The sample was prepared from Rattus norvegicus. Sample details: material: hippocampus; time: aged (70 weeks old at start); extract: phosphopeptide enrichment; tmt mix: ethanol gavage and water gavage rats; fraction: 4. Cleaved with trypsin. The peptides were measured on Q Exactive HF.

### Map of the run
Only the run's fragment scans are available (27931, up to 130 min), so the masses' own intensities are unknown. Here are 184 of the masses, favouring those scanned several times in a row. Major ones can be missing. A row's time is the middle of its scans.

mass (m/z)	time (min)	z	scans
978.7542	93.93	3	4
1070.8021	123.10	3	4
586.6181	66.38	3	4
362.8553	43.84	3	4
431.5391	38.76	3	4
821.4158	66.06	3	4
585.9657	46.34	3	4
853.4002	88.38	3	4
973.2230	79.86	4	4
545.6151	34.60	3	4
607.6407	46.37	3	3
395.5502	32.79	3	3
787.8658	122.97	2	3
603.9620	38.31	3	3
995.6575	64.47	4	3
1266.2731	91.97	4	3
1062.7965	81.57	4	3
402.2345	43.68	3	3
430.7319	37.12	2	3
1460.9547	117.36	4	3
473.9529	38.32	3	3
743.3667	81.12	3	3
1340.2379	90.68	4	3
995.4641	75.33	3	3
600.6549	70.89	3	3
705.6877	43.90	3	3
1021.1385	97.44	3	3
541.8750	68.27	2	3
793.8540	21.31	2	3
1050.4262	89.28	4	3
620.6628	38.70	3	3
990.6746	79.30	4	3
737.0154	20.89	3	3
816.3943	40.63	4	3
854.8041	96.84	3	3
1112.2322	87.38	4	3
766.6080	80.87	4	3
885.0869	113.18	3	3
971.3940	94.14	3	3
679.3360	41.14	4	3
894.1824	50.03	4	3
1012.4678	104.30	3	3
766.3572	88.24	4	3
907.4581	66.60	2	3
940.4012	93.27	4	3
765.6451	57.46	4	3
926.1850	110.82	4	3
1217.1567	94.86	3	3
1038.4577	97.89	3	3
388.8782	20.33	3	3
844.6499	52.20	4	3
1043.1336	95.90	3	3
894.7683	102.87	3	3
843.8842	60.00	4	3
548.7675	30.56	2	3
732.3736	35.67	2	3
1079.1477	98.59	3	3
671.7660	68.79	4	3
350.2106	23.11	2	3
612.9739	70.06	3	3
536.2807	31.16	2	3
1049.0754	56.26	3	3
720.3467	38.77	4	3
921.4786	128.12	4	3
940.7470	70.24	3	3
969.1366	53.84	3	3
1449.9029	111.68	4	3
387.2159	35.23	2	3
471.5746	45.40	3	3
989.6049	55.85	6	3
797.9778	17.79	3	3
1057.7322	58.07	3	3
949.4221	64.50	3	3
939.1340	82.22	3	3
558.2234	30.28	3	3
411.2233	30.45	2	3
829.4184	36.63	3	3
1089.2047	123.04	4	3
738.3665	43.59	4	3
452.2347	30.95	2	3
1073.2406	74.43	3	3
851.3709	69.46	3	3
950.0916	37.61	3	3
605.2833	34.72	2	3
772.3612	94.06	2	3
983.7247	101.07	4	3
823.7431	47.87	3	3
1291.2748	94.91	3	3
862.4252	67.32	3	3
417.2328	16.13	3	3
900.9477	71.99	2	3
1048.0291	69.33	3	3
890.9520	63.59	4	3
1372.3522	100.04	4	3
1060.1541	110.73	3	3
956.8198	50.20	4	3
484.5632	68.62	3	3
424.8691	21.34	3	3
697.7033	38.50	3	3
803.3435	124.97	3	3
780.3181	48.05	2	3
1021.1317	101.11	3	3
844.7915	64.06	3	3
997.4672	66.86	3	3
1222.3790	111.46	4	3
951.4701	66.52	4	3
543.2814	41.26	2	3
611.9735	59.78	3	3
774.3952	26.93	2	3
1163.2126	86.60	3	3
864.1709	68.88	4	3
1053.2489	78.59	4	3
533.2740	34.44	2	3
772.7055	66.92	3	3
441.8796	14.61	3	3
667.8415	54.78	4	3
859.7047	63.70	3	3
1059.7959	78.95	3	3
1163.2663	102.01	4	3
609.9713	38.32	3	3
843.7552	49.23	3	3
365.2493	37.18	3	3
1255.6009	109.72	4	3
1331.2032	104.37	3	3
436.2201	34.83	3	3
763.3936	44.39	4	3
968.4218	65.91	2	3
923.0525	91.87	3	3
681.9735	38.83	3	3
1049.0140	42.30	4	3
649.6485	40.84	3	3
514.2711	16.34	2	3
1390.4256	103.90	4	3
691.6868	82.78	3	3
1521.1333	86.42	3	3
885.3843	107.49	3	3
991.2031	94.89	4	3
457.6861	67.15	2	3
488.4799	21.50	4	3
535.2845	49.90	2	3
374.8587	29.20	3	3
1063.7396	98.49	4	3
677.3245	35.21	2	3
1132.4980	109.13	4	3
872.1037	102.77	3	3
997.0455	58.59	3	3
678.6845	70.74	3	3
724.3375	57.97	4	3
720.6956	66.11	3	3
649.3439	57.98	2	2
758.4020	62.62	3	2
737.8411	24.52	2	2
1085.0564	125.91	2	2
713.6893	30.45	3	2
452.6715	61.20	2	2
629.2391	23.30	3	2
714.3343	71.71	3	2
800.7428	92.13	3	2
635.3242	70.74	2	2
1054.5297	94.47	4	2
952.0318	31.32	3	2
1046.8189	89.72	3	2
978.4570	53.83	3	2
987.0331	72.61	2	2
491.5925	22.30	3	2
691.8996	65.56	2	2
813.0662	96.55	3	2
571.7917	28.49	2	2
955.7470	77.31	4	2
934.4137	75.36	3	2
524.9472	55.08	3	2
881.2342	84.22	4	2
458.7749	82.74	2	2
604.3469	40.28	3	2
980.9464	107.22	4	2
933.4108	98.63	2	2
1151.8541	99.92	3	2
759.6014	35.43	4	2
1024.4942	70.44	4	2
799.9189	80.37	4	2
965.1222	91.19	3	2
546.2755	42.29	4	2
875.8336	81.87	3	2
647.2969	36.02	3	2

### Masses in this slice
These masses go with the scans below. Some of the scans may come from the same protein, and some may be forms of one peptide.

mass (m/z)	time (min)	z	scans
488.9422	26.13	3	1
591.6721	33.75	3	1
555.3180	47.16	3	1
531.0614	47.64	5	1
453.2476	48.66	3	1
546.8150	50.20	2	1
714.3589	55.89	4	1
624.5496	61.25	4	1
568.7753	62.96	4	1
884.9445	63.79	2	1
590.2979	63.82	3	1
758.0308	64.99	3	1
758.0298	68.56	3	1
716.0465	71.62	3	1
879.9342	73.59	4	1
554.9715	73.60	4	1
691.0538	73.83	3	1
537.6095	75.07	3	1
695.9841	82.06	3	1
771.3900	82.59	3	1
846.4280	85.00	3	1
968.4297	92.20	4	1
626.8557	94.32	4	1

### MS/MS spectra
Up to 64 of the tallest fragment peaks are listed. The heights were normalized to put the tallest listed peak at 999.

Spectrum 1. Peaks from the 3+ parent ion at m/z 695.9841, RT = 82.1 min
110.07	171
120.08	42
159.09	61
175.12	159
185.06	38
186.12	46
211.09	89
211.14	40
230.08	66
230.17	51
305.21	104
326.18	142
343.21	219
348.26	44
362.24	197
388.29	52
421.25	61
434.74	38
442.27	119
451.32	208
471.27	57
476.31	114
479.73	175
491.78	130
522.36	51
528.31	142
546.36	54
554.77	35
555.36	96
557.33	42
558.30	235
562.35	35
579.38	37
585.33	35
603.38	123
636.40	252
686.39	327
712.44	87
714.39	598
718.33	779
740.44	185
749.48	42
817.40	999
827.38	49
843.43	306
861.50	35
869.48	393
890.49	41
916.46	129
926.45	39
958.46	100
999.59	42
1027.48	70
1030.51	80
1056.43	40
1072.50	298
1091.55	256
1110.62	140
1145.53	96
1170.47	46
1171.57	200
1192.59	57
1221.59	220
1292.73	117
Proposed peptides: {"[TMTpro]-GPS[Phospho]WEDNVVC[Carbamidomethyl]SQPAR": 0.99}
From: Tax1-binding protein 1 homolog (Tax1bp1, Q66HA4)
Fragment annotation:
immonium W	159.09
y1	175.12
internal-DN	230.08
whole tag	305.21
y3-NH3	326.18
y3	343.21
b1	362.24
y4	471.27
b3-H3PO4	528.31
y5	558.30
b4-H3PO4	714.39
y6	718.33
y7	817.40
b5-H3PO4	843.43
y8	916.46
b6-H3PO4	958.46
y9	1030.51
b6	1056.43
b7-H3PO4	1072.50
y10	1145.53
b7	1170.47
b8-H3PO4	1171.57

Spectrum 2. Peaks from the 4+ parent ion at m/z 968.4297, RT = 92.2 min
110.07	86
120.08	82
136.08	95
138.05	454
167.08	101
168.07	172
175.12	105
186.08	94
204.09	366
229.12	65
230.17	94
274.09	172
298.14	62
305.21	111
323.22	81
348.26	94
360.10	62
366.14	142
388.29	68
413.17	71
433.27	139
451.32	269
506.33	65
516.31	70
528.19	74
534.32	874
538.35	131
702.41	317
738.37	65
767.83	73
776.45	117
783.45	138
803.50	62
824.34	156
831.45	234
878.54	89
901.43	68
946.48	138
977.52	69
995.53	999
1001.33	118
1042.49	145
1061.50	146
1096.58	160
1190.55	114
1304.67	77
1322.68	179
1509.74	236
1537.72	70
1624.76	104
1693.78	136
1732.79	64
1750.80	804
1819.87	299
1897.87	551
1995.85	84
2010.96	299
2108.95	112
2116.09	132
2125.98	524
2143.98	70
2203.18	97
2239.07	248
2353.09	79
Proposed peptides: {"[TMTpro]-GATPAEDDEDNDIDLFGS[Phospho]DEEEEDK[TMTpro]EAAR": 0.99}
From: Elongation factor 1-delta (Eef1d, Q68FR9)
Fragment annotation:
immonium F	120.08
y1	175.12
internal-DI	229.12
internal-PAE	298.14
whole tag	305.21
internal-EDD	360.10
internal-PAED	413.17
b2	433.27
a3	506.33
b3-H2O	516.31
internal-PAEDD	528.19
b3	534.32
b5	702.41
b6	831.45
y5	878.54
b7	946.48
b8	1061.50
b9	1190.55
y10	1509.74
y11	1624.76
y12-H3PO4	1693.78
y13-H3PO4	1750.80
y14-H3PO4	1897.87
y14	1995.85
y15-H3PO4	2010.96
y15	2108.95
y16-H3PO4	2125.98
y17-H3PO4	2239.07

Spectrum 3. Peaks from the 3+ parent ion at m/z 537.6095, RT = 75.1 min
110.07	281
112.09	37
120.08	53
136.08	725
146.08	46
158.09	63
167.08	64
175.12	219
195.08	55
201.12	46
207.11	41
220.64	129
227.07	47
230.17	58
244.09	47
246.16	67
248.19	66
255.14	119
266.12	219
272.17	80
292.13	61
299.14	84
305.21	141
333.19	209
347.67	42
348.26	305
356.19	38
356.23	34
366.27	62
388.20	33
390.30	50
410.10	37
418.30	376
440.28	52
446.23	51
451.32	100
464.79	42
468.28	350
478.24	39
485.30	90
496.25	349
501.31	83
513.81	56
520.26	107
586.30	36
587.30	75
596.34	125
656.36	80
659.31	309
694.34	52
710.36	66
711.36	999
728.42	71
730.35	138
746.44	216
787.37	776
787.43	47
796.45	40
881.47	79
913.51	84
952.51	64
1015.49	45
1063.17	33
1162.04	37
Proposed peptides: {"[TMTpro]-YQDLGAYYSAR": 0.99}
From: NADH dehydrogenase [ubiquinone] 1 beta subcomplex subunit 10 (Ndufb10, A6HCX0)
Fragment annotation:
immonium R-NH3	112.09
immonium Y	136.08
y1-NH3	158.09
y1	175.12
internal-QD	244.09
y2	246.16
internal-GAY	292.13
whole tag	305.21
y3	333.19
a1	440.28
b1	468.28
y4-H2O	478.24
y4	496.25
b2	596.34
y5	659.31
b3-NH3	694.34
b3	711.36
y6	730.35
y7	787.37
b5	881.47
b6	952.51
y9	1015.49

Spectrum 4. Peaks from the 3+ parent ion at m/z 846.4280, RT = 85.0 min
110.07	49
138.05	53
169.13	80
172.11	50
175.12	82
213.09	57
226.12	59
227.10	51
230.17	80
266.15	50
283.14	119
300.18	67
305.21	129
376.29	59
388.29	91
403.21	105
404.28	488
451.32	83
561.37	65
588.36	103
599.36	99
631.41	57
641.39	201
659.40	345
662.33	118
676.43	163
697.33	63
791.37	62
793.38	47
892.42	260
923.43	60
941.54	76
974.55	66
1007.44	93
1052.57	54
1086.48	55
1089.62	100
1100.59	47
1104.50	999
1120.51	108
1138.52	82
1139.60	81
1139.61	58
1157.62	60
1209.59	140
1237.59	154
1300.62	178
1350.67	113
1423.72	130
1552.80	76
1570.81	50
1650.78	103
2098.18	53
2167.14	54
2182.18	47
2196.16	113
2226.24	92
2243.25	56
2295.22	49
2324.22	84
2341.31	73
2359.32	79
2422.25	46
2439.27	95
Proposed peptides: {"[TMTpro]-S[Phospho]RS[Phospho]PESQVIGENIK[TMTpro]QP": 0.95}
From: Zinc finger Ran-binding domain-containing protein 2 (Zranb2, A6HWS4)
Fragment annotation:
y2-H2O	226.12
y2-NH3	227.10
whole tag	305.21
y3-NH3	659.40
y3	676.43
b3-H3PO4	697.33
b5-H3PO4	923.43
y7	1089.62
b7-H3PO4	1138.52
b8-H3PO4	1237.59
b9-H3PO4	1350.67
b12-H3PO4	1650.78
b14-H3PO4	2196.16
b15-H3PO4	2324.22

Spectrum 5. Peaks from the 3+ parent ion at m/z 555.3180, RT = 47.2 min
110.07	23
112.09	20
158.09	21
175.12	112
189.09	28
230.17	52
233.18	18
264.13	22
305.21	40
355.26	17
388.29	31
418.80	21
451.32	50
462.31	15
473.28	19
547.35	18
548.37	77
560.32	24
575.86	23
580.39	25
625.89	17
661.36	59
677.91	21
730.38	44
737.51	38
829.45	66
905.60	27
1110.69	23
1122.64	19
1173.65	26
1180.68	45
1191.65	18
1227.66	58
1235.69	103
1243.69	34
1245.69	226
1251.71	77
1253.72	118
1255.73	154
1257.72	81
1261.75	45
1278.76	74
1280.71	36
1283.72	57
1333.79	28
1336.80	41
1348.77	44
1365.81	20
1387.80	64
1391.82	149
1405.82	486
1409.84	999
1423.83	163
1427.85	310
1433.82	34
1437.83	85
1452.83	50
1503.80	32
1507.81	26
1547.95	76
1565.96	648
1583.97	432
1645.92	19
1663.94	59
Proposed peptides: {"[TMTpro]-K[TMTpro]VS[Phospho]TSGQIR": 0.85, "something unlisted": 0.15}
From: Diacylglycerol kinase (Dgkh, D3ZSZ6)
Fragment annotation:
immonium R-NH3	112.09
y1-NH3	158.09
y1	175.12
whole tag	305.21
b2++	418.80
y4	473.28
b5-H3PO4++	547.35
y5	560.32
b6-H3PO4++	575.86
y6	661.36
y7-H3PO4	730.38
b1	737.51
y8-H3PO4	829.45
b3-H3PO4	905.60
b5-H2O	1173.65
b7-H3PO4	1278.76
prec	1663.94

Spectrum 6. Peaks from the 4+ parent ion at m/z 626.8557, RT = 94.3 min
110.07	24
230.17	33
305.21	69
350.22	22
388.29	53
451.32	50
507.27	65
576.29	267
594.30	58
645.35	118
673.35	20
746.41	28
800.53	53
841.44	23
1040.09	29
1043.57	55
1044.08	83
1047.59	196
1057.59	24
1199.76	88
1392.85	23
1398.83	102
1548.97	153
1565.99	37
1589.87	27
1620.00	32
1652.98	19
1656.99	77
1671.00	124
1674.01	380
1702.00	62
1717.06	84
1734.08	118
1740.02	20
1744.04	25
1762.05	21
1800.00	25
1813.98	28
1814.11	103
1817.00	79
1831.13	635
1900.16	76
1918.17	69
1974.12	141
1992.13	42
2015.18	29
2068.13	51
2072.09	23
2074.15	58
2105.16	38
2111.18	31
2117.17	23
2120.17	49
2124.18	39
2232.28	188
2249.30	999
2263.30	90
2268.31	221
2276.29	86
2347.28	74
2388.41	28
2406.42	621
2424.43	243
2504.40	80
Proposed peptides: {"[TMTpro]-SDS[Phospho]PPAPLRPWVPLRK[TMTpro]": 0.98}
From: Striated muscle-specific serine/threonine-protein kinase (Speg, Q63638)
Fragment annotation:
whole tag	305.21
y1	451.32
b2	507.27
b3-H3PO4	576.29
b4-H3PO4	673.35
y4-NH3	800.53
b6-H3PO4	841.44
y7	1199.76
y10-NH3	1548.97
y10	1565.99
b12-H3PO4	1589.87
y11-NH3	1620.00
y12-NH3	1717.06
y12	1734.08
b14-H3PO4	1800.00
y13-NH3	1814.11
y13	1831.13
y14-H3PO4	1900.16
y15-H3PO4	2015.18
prec	2504.40

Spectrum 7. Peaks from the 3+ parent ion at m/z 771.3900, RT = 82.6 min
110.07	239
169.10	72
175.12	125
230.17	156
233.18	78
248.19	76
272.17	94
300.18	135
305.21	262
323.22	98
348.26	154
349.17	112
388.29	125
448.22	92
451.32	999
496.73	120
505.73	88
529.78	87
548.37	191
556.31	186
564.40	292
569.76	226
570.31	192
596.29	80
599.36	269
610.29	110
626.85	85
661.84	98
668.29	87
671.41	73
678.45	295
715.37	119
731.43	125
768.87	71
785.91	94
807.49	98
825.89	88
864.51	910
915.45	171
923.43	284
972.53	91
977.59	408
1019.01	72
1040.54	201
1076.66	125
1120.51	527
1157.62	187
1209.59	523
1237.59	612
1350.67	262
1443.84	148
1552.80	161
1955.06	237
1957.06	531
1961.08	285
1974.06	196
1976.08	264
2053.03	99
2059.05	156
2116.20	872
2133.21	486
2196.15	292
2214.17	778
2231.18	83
Proposed peptides: {"[TMTpro]-S[Phospho]RS[Phospho]PESQVIGENIK[TMTpro]": 0.98}
From: Zinc finger Ran-binding domain-containing protein 2 (Zranb2, A6HWS4)
Fragment annotation:
whole tag	305.21
b3-H3PO4++	349.17
y1	451.32
b6-H3PO4++	505.73
y2	564.40
b7-H3PO4++	569.76
b8++	668.29
y3	678.45
b11-H3PO4++	768.87
y4	807.49
b12-H3PO4++	825.89
y5	864.51
b5-H3PO4	923.43
y6	977.59
y7	1076.66
b8-H3PO4	1237.59
b9-H3PO4	1350.67

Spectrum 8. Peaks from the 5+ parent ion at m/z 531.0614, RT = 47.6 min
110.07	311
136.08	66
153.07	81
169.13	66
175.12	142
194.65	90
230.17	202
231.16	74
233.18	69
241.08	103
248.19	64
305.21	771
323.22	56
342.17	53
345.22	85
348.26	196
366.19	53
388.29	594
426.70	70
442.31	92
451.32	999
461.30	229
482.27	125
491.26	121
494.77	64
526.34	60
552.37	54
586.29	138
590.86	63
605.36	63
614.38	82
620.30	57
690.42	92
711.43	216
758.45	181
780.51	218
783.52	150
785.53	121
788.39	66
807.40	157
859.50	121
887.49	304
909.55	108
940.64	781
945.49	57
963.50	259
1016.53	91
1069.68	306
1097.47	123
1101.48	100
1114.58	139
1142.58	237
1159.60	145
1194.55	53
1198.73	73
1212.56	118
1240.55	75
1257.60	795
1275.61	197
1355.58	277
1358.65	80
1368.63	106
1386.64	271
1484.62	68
Proposed peptides: {"[TMTpro]-RVES[Phospho]EES[Phospho]GDEEGK[TMTpro]K[TMTpro]": 0.99}
From: Protein phosphatase 1 regulatory subunit 7 (Ppp1r7, Q5HZV9)
Fragment annotation:
b1++	231.16
whole tag	305.21
b3++	345.22
y2++	442.31
y1	451.32
y4-H2O++	526.34
y5-H2O++	590.86
b4-H3PO4	758.45
b5-H3PO4	887.49
y3	940.64
b6-H3PO4	1016.53
y4	1069.68
y5	1198.73
b8-H3PO4	1240.55
b9-H3PO4	1355.58
b10-H3PO4	1484.62

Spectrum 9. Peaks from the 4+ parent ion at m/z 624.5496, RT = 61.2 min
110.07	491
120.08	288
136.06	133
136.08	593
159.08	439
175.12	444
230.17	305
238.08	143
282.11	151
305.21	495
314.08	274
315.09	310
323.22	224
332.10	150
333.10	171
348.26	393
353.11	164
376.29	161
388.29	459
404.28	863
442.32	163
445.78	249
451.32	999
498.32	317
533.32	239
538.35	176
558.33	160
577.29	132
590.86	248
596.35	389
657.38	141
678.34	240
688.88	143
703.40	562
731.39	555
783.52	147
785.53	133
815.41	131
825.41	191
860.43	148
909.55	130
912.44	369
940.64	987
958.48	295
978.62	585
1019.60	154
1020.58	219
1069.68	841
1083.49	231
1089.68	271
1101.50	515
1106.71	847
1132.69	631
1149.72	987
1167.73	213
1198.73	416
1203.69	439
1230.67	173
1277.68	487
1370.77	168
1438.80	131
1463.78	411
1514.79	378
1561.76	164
Compared with scan 8, this peptide measures about 156.10 Da lighter. The peaks in common include that scan's y1, y2++, y3, y4 and y5.
Proposed peptides: {"[TMTpro]-VES[Phospho]EES[Phospho]GDEEGK[TMTpro]K[TMTpro]": 0.99}
From: Protein phosphatase 1 regulatory subunit 7 (Ppp1r7, Q5HZV9)
Fragment annotation:
whole tag	305.21
a1	376.29
b1	404.28
y2++	442.32
y1	451.32
b2	533.32
y5-H2O++	590.86
y6++	657.38
b4-H3PO4	731.39
b5-H3PO4	860.43
y3	940.64
y4	1069.68
y5	1198.73
y7	1370.77

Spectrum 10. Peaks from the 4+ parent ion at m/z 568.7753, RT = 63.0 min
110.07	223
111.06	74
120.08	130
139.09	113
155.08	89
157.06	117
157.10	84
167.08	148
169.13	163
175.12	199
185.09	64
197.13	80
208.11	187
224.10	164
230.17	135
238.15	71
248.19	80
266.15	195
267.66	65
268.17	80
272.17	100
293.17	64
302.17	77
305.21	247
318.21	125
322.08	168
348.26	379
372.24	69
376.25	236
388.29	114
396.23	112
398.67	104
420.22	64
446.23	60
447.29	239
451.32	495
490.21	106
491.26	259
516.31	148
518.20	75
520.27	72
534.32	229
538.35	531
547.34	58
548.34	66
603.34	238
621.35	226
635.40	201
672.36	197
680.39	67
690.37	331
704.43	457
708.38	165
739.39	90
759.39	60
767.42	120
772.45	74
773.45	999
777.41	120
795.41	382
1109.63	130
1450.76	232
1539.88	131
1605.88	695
Proposed peptides: {"[TMTpro]-AASSSSPGS[Phospho]PVASS[Phospho]PSK[TMTpro]": 0.90}
From: Golgi brefeldin A resistant guanine nucleotide exchange factor 1 (Gbf1, F1M8X9)
Fragment annotation:
internal-PVA	268.17
whole tag	305.21
y3++	318.21
internal-PGS[Phospho]	322.08
a1	348.26
b1	376.25
y5-H3PO4++	396.23
b2	447.29
y1	451.32
b3-H2O	516.31
internal-PGS[Phospho]PV	518.20
b3	534.32
y2	538.35
b4-H2O	603.34
b4	621.35
y3	635.40
a5	680.39
b5-H2O	690.37
y4-H3PO4	704.43
b5	708.38
a6	767.42
b6-H2O	777.41
b6	795.41

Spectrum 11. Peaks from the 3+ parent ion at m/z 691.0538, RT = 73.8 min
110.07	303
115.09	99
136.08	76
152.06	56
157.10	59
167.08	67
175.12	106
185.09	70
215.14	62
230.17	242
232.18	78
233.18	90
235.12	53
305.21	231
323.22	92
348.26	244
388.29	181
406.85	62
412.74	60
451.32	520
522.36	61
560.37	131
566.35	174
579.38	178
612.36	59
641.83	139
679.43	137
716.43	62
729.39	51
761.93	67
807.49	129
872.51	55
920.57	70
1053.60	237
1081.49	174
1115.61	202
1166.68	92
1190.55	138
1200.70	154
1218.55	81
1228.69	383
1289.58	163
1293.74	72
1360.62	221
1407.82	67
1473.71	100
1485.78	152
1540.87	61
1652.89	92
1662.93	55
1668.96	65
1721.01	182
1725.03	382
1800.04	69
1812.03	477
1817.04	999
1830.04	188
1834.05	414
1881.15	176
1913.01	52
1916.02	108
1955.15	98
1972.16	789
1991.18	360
Proposed peptides: {"[TMTpro]-K[TMTpro]SC[Carbamidomethyl]S[Phospho]LGALDK[TMTpro]": 0.70, "[TMTpro]-K[TMTpro]S[Phospho]C[Carbamidomethyl]SLGALDK[TMTpro]": 0.20}
Same sequence; the site is what is uncertain.
From: Pleckstrin homology domain-containing family M member 1 (Plekhm1, Q5PQS0)
Fragment annotation (top candidate):
whole tag	305.21
y1	451.32
y2	566.35
b6-H3PO4++	612.36
y3	679.43
b9-H3PO4++	761.93
y5	807.49
y6	920.57
b4-H3PO4	1053.60
b5-H3PO4	1166.68
b8-H3PO4	1407.82

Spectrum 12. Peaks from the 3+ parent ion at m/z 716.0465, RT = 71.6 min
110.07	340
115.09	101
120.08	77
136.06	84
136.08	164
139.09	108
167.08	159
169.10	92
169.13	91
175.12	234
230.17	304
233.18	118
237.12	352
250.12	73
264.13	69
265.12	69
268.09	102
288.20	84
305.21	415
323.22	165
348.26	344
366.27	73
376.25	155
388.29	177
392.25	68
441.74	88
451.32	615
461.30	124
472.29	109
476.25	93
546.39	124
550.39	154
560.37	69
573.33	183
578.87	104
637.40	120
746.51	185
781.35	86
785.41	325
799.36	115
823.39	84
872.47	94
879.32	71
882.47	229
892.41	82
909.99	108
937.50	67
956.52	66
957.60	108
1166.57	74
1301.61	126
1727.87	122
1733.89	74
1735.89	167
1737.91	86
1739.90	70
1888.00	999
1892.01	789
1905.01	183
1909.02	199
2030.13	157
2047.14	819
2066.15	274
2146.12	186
Proposed peptides: {"[TMTpro]-AGGMSDS[Phospho]SK[TMTpro]WK[TMTpro]": 0.80, "[TMTpro]-AGGMS[Phospho]DSSK[TMTpro]WK[TMTpro]": 0.10}
Same sequence; the site is what is uncertain.
From: Golgi brefeldin A resistant guanine nucleotide exchange factor 1 (Gbf1, F1M8X9)
Fragment annotation (top candidate):
whole tag	305.21
a1	348.26
b1	376.25
y1	451.32
b3-H2O	472.29
y4++	578.87
y2	637.40
b6	823.39
b7-H3PO4	892.41
prec	2146.12

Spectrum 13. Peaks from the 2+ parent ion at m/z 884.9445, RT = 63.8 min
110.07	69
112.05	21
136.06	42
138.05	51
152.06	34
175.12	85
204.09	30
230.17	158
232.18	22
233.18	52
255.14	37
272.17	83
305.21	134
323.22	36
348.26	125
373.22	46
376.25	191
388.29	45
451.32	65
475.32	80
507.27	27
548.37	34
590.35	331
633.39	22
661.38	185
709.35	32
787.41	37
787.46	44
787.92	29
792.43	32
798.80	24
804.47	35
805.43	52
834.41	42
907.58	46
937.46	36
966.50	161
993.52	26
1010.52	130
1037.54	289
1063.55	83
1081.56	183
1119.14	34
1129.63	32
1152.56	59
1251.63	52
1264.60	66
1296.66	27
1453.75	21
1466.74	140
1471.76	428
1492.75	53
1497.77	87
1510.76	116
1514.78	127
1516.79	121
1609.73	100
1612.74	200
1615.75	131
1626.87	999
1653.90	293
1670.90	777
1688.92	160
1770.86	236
Proposed peptides: {"[TMTpro]-AVDAPPSS[Phospho]VTSTPR": 0.35, "[TMTpro]-AVDAPPS[Phospho]SVTSTPR": 0.30, "[TMTpro]-AVDAPPSSVTS[Phospho]TPR": 0.25, "[TMTpro]-AVDAPPSSVT[Phospho]STPR": 0.10}
Same sequence; the site is what is uncertain.
From: Similar to CLIP-170-related protein (Predicted) (Clip3, A6J9W1)
Fragment annotation (top candidate):
y1	175.12
y2-NH3	255.14
y2	272.17
whole tag	305.21
a1	348.26
y3	373.22
b1	376.25
b2	475.32
b3	590.35
a4	633.39
b4	661.38
y10-H3PO4	1010.52
y11-H3PO4	1081.56

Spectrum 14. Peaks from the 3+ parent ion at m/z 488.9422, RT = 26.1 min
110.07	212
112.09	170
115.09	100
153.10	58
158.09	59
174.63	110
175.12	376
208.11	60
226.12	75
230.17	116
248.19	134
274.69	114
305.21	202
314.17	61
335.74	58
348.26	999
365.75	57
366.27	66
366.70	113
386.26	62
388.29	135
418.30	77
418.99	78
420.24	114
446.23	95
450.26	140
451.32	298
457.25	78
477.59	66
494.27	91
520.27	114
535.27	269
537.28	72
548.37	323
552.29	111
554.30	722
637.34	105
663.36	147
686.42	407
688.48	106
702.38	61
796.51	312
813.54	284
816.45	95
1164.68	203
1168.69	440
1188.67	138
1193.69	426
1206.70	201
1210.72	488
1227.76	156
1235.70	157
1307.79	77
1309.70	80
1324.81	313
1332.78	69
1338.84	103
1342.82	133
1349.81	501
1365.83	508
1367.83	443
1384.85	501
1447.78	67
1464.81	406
Proposed peptides: {"[TMTpro]-LRRT[Phospho]PPGQR": 0.90}
From: Striated muscle-specific serine/threonine-protein kinase (Speg, Q63638)
Fragment annotation:
immonium R-NH3	112.09
y1-NH3	158.09
y1	175.12
whole tag	305.21
b3++	365.75
b1	418.30
y4	457.25
y5-NH3	537.28
y5	554.30
y6-H3PO4	637.34
b4-H3PO4	813.54
prec	1464.81

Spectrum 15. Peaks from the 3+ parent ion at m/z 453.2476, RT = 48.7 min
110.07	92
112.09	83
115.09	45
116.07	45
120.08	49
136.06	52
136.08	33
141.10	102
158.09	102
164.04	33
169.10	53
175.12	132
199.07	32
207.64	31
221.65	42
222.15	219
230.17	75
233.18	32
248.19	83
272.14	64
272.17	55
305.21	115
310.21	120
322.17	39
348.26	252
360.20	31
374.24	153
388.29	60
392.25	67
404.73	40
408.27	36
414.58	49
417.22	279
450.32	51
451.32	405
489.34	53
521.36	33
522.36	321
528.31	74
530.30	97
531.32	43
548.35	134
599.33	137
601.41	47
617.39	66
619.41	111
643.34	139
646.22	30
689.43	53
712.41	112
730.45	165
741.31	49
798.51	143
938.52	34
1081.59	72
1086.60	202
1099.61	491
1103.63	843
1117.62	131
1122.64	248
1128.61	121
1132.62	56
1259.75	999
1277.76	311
Proposed peptides: {"[TMTpro]-SRLS[Phospho]LGAGGR": 0.99}
From: Transmembrane protein 151A (Tmem151a, M0RAG0)
Fragment annotation:
immonium R-NH3	112.09
y1-NH3	158.09
y1	175.12
y3-NH3	272.14
whole tag	305.21
y4	360.20
b1	392.25
y5	417.22
y6	530.30
b2-NH3	531.32
b2	548.35
y7-H3PO4	599.33
y8-H3PO4	712.41
b4-H3PO4	730.45

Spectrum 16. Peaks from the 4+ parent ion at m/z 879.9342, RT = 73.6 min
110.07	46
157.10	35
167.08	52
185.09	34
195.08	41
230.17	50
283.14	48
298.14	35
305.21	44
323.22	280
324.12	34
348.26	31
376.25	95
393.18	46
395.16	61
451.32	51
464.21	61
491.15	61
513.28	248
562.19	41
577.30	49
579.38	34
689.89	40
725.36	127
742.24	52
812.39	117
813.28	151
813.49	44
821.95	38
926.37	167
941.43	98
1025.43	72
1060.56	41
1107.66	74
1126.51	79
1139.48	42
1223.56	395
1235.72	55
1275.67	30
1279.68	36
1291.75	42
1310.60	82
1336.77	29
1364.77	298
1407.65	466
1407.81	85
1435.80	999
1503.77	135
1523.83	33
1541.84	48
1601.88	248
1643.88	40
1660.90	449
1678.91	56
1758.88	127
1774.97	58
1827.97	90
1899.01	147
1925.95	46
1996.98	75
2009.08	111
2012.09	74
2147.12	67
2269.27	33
Proposed peptides: {"[TMTpro]-APSK[TMTpro]DQEAPS[Phospho]PEALPSPGQESPDGPSPR": 0.99}
From: Striated muscle-specific serine/threonine-protein kinase (Speg, Q63638)
Fragment annotation:
internal-PS-CO	157.10
internal-PS-H2O	167.08
internal-PS	185.09
internal-PGQ	283.14
internal-EAP	298.14
whole tag	305.21
a1	348.26
b1	376.25
internal-PS[Phospho]PE	491.15
y5	513.28
internal-PS[Phospho]PEA	562.19
y7	725.36
y8	812.39
y9	941.43
b5	1107.66
y11	1126.51
y12	1223.56
b6	1235.72
y13	1310.60
a7	1336.77
b7	1364.77
y14	1407.65
a8	1407.81
b8	1435.80
b10-H3PO4	1601.88
b12-H3PO4	1827.97
b13-H3PO4	1899.01
b12	1925.95
b13	1996.98
b14-H3PO4	2012.09

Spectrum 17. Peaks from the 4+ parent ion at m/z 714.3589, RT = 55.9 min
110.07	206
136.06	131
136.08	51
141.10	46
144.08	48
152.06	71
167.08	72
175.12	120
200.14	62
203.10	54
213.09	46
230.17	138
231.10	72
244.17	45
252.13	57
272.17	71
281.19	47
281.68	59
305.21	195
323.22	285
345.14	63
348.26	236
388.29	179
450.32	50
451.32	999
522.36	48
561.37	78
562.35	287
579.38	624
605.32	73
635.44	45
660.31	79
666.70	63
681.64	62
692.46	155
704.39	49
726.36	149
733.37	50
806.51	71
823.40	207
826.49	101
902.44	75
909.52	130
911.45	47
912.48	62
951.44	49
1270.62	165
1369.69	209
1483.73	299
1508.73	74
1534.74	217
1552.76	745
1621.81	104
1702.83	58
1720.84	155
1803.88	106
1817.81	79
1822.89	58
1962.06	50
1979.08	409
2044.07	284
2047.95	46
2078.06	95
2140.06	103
Proposed peptides: {"[TMTpro]-TPDHTSTPEVNS[Phospho]PATENLQK[TMTpro]": 0.90, "[TMTpro]-TPDHTSTPEVNSPAT[Phospho]ENLQK[TMTpro]": 0.05}
Same sequence; the site is what is uncertain.
From: WD repeat and coiled-coil-containing protein (Wdcp, A0ABK0LIV8)
Fragment annotation (top candidate):
immonium H	110.07
internal-TE-CO	203.10
internal-PD	213.09
internal-TE	231.10
y2-NH3++	281.68
whole tag	305.21
internal-TEN	345.14
y1	451.32
y2-H2O	561.37
y2-NH3	562.35
y2	579.38
y3	692.46
b11-H2O++	733.37
y4	806.51
b15-H3PO4++	911.45
b15-H2O++	951.44
b9	1270.62
b10	1369.69
b11	1483.73
b12-H3PO4	1552.76
b14-H3PO4	1720.84

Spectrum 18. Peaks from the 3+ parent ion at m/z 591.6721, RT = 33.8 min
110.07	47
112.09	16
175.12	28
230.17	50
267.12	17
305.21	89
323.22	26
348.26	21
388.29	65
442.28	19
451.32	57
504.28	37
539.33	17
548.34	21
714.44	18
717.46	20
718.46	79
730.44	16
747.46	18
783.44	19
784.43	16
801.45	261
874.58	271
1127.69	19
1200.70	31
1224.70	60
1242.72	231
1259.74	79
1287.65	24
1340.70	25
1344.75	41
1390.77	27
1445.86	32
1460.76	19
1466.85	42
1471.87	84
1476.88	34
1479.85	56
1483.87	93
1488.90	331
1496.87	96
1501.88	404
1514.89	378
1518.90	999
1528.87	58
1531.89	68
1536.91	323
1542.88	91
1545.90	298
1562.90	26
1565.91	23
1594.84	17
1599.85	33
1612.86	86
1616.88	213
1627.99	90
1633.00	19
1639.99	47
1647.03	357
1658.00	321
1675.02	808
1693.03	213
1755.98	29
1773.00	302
Proposed peptides: {"[TMTpro]-SRPSS[Phospho]PAVRK[TMTpro]": 0.60, "[TMTpro]-SRPS[Phospho]SPAVRK[TMTpro]": 0.25, "[TMTpro]-S[Phospho]RPSSPAVRK[TMTpro]": 0.05}
Same sequence; the site is what is uncertain.
From: Zinc finger Ran-binding domain-containing protein 2 (Zranb2, A6HWS4)
Fragment annotation (top candidate):
immonium R-NH3	112.09
whole tag	305.21
y1	451.32
b2	548.34
b5-H3PO4	801.45
y5	874.58
y8-H3PO4	1127.69
b9-H3PO4	1224.70
prec	1773.00

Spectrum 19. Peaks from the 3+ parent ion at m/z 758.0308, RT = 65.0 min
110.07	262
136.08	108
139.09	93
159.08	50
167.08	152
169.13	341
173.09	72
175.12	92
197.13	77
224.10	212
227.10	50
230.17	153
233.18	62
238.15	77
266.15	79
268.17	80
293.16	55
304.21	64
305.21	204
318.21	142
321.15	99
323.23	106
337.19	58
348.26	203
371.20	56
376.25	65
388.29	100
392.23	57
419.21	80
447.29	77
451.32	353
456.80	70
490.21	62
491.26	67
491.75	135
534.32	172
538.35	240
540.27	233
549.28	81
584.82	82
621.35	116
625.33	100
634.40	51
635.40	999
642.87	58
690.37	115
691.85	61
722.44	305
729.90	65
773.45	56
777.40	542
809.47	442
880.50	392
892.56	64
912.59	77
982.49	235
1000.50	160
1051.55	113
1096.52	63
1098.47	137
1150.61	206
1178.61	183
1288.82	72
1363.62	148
Same neutral mass as scan 10, in a different charge state, but 2 min later. A modification may sit on another residue here, which would move the fragments between the two sites. The peaks in common include that scan's b1, b2, b3, b4, y1, y2, y3 and y3++.
Proposed peptides: {"[TMTpro]-AASSSS[Phospho]PGS[Phospho]PVASSPSK[TMTpro]": 0.70, "[TMTpro]-AASSS[Phospho]SPGS[Phospho]PVASSPSK[TMTpro]": 0.30}
Same sequence; the site is what is uncertain.
From: Golgi brefeldin A resistant guanine nucleotide exchange factor 1 (Gbf1, F1M8X9)
Fragment annotation (top candidate):
internal-AS	159.08
internal-PV-CO	169.13
internal-PV	197.13
internal-PVA	268.17
whole tag	305.21
y3++	318.21
a1	348.26
b1	376.25
b2	447.29
y1	451.32
b3	534.32
y2	538.35
b4	621.35
y3	635.40
b5-H2O	690.37
y4	722.44
b6-H3PO4	777.40
y5	809.47
y6	880.50
b9-H3PO4	1098.47

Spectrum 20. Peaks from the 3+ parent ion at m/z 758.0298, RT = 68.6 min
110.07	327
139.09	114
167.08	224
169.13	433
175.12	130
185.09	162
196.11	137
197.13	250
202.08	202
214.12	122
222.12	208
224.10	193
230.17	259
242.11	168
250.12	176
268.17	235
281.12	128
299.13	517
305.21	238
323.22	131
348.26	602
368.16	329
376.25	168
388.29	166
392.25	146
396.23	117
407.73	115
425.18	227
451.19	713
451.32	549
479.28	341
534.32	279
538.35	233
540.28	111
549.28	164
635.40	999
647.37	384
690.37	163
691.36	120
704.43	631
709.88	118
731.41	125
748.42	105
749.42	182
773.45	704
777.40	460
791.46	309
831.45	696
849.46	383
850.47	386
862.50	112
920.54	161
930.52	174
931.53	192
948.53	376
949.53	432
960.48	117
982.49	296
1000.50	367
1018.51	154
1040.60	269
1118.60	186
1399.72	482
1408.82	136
Same neutral mass as scan 10, in a different charge state, but 6 min later. A modification may sit on another residue here, which would move the fragments between the two sites. Shared peaks include that scan's b1, b3, y1, y2 and y3.
Proposed peptides: {"[TMTpro]-AASSSS[Phospho]PGSPVASS[Phospho]PSK[TMTpro]": 0.55, "[TMTpro]-AASSS[Phospho]SPGSPVASS[Phospho]PSK[TMTpro]": 0.15, "[TMTpro]-AASS[Phospho]SSPGSPVASS[Phospho]PSK[TMTpro]": 0.10, "[TMTpro]-AASSSSPGS[Phospho]PVASS[Phospho]PSK[TMTpro]": 0.10}
Same sequence; the site is what is uncertain.
From: Golgi brefeldin A resistant guanine nucleotide exchange factor 1 (Gbf1, F1M8X9)
Fragment annotation (top candidate):
internal-PGS-H2O	224.10
internal-PGS	242.11
internal-PVA	268.17
whole tag	305.21
a1	348.26
b1	376.25
y5-H3PO4++	396.23
y1	451.32
b3	534.32
y2	538.35
y3	635.40
b5-H2O	690.37
y4-H3PO4	704.43
b6-H3PO4	777.40
y5-H3PO4	791.46
y6	960.48
b9-H3PO4	1018.51

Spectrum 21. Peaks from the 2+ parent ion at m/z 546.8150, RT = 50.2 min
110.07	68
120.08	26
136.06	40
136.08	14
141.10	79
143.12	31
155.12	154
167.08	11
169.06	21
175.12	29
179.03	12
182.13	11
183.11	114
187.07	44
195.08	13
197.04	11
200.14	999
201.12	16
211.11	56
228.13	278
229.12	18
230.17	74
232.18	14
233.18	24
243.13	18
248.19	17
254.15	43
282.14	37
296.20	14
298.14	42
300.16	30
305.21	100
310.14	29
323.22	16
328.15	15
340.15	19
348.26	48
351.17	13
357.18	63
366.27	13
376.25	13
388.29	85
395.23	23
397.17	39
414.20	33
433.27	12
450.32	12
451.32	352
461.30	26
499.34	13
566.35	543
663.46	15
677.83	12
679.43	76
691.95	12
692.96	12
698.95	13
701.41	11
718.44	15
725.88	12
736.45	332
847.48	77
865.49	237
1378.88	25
Proposed peptides: {"NIEGIDK[TMTpro]": 0.98}
From: Protein phosphatase 1 regulatory subunit 7 (Ppp1r7, Q5HZV9)
Fragment annotation:
internal-EG-H2O	169.06
internal-EG	187.07
a2	200.14
internal-ID-CO	201.12
b2-NH3	211.11
b2	228.13
internal-ID	229.12
internal-IE	243.13
internal-IEG-H2O	282.14
internal-IEG	300.16
whole tag	305.21
b3-NH3	340.15
b3	357.18
b4-NH3	397.17
b4	414.20
y1	451.32
y2	566.35
y3	679.43
y4-H2O	718.44
y4	736.45
y5-H2O	847.48
y5	865.49

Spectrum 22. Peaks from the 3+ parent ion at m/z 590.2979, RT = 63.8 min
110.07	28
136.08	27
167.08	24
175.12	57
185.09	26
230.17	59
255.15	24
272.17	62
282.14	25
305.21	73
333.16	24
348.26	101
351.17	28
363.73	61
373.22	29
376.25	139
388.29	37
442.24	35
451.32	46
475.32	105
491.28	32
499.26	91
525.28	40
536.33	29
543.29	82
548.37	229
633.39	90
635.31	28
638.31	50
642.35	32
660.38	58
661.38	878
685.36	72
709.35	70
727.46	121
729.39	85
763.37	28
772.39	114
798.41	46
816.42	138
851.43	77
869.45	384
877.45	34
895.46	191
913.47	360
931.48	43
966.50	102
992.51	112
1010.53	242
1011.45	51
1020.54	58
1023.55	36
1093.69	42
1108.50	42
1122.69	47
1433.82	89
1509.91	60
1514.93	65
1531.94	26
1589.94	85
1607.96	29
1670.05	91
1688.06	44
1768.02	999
Proposed peptides: {"[TMTpro]-AVDAPPSSVTS[Phospho]TPR": 0.70, "[TMTpro]-AVDAPPSSVT[Phospho]STPR": 0.20}
Same sequence; the site is what is uncertain.
From: Similar to CLIP-170-related protein (Predicted) (Clip3, A6J9W1)
Fragment annotation (top candidate):
y1	175.12
y2-NH3	255.15
y2	272.17
internal-PPS	282.14
whole tag	305.21
a1	348.26
y3	373.22
b1	376.25
y4-H3PO4	442.24
b2	475.32
y5-H3PO4	543.29
a4	633.39
y6-H3PO4	642.35
b4	661.38
y7-H3PO4	729.39
y8-H3PO4	816.42
y9-H3PO4	913.47
y10-H3PO4	1010.53
y9	1011.45
y10	1108.50

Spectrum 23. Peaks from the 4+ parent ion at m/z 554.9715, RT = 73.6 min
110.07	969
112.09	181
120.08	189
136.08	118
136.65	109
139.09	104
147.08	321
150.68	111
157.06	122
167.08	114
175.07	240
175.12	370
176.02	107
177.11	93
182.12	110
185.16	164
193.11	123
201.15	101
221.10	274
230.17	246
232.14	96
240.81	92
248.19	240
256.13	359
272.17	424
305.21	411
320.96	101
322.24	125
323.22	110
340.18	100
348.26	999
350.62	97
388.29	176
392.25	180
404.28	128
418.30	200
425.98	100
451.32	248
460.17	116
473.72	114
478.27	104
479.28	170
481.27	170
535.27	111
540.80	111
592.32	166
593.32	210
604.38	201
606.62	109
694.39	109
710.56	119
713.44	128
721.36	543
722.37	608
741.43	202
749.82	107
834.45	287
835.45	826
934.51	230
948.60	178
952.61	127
Proposed peptides: {"[TMTpro]-SGSGEDES[Phospho]S[Phospho]EDEARAAR": 0.25, "something unlisted": 0.75}
From: RNA polymerase II-associated factor 1 homolog (Paf1, Q4V886), if the peptide is right
Fragment annotation:
immonium R-NH3	112.09
y1	175.12
y5+++	182.12
whole tag	305.21
b1	392.25
b4	593.32
b5	722.37

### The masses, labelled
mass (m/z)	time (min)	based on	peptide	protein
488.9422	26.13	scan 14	[TMTpro]-LRRT[Phospho]PPGQR	Speg
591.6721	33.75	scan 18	[TMTpro]-SRPSS[Phospho]PAVRK[TMTpro] (site uncertain)	Zranb2
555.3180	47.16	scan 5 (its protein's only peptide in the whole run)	[TMTpro]-K[TMTpro]VS[Phospho]TSGQIR	Dgkh (rests on one peptide)
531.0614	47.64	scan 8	[TMTpro]-RVES[Phospho]EES[Phospho]GDEEGK[TMTpro]K[TMTpro]	Ppp1r7
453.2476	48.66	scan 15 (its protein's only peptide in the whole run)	[TMTpro]-SRLS[Phospho]LGAGGR	Tmem151a (rests on one peptide)
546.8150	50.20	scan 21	NIEGIDK[TMTpro]	Ppp1r7
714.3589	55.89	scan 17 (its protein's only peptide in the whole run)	[TMTpro]-TPDHTSTPEVNS[Phospho]PATENLQK[TMTpro] (site uncertain)	Wdcp (rests on one peptide)
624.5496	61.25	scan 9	[TMTpro]-VES[Phospho]EES[Phospho]GDEEGK[TMTpro]K[TMTpro]	Ppp1r7
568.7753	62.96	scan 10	[TMTpro]-AASSSSPGS[Phospho]PVASS[Phospho]PSK[TMTpro]	Gbf1
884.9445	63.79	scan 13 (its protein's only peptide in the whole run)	[TMTpro]-AVDAPPSS[Phospho]VTSTPR (site uncertain)	Clip3 (rests on one peptide)
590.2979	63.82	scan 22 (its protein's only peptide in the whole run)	[TMTpro]-AVDAPPSSVTS[Phospho]TPR (site uncertain)	Clip3 (rests on one peptide)
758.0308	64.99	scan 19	[TMTpro]-AASSSS[Phospho]PGS[Phospho]PVASSPSK[TMTpro] (site uncertain)	Gbf1
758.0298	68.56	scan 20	[TMTpro]-AASSSS[Phospho]PGSPVASS[Phospho]PSK[TMTpro] (site uncertain)	Gbf1
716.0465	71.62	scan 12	[TMTpro]-AGGMSDS[Phospho]SK[TMTpro]WK[TMTpro] (site uncertain)	Gbf1
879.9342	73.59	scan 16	[TMTpro]-APSK[TMTpro]DQEAPS[Phospho]PEALPSPGQESPDGPSPR	Speg
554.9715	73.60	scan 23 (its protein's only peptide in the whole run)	[TMTpro]-SGSGEDES[Phospho]S[Phospho]EDEARAAR (only a guess)	Paf1, if the peptide is right (rests on one peptide)
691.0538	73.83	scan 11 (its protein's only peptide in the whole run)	[TMTpro]-K[TMTpro]SC[Carbamidomethyl]S[Phospho]LGALDK[TMTpro] (site uncertain)	Plekhm1 (rests on one peptide)
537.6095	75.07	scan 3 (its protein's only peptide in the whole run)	[TMTpro]-YQDLGAYYSAR	Ndufb10 (rests on one peptide)
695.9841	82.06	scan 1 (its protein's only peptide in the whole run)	[TMTpro]-GPS[Phospho]WEDNVVC[Carbamidomethyl]SQPAR	Tax1bp1 (rests on one peptide)
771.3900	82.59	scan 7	[TMTpro]-S[Phospho]RS[Phospho]PESQVIGENIK[TMTpro]	Zranb2
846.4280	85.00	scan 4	[TMTpro]-S[Phospho]RS[Phospho]PESQVIGENIK[TMTpro]QP	Zranb2
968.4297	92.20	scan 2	[TMTpro]-GATPAEDDEDNDIDLFGS[Phospho]DEEEEDK[TMTpro]EAAR	Eef1d
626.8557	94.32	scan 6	[TMTpro]-SDS[Phospho]PPAPLRPWVPLRK[TMTpro]	Speg

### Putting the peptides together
- Scans 4, 7 and 18: 3 peptides of Zinc finger Ran-binding domain-containing protein 2 (Zranb2, A6HWS4). These scans cover residues 290-299 and 305-320 of its 320 residues.
- Scans 6, 14 and 16: 3 peptides of Striated muscle-specific serine/threonine-protein kinase (Speg, Q63638). These scans cover residues 421-436, 1984-2011 and 2417-2425 of its 3259 residues.
- Scans 8, 9 and 21: 3 peptides of Protein phosphatase 1 regulatory subunit 7 (Ppp1r7, Q5HZV9). These scans cover residues 21-34 and 156-162 of its 360 residues.
- Scans 10, 12, 19 and 20: 2 peptides of Golgi brefeldin A resistant guanine nucleotide exchange factor 1 (Gbf1, F1M8X9). These scans cover residues 218-228 and 1779-1795 of its 1862 residues.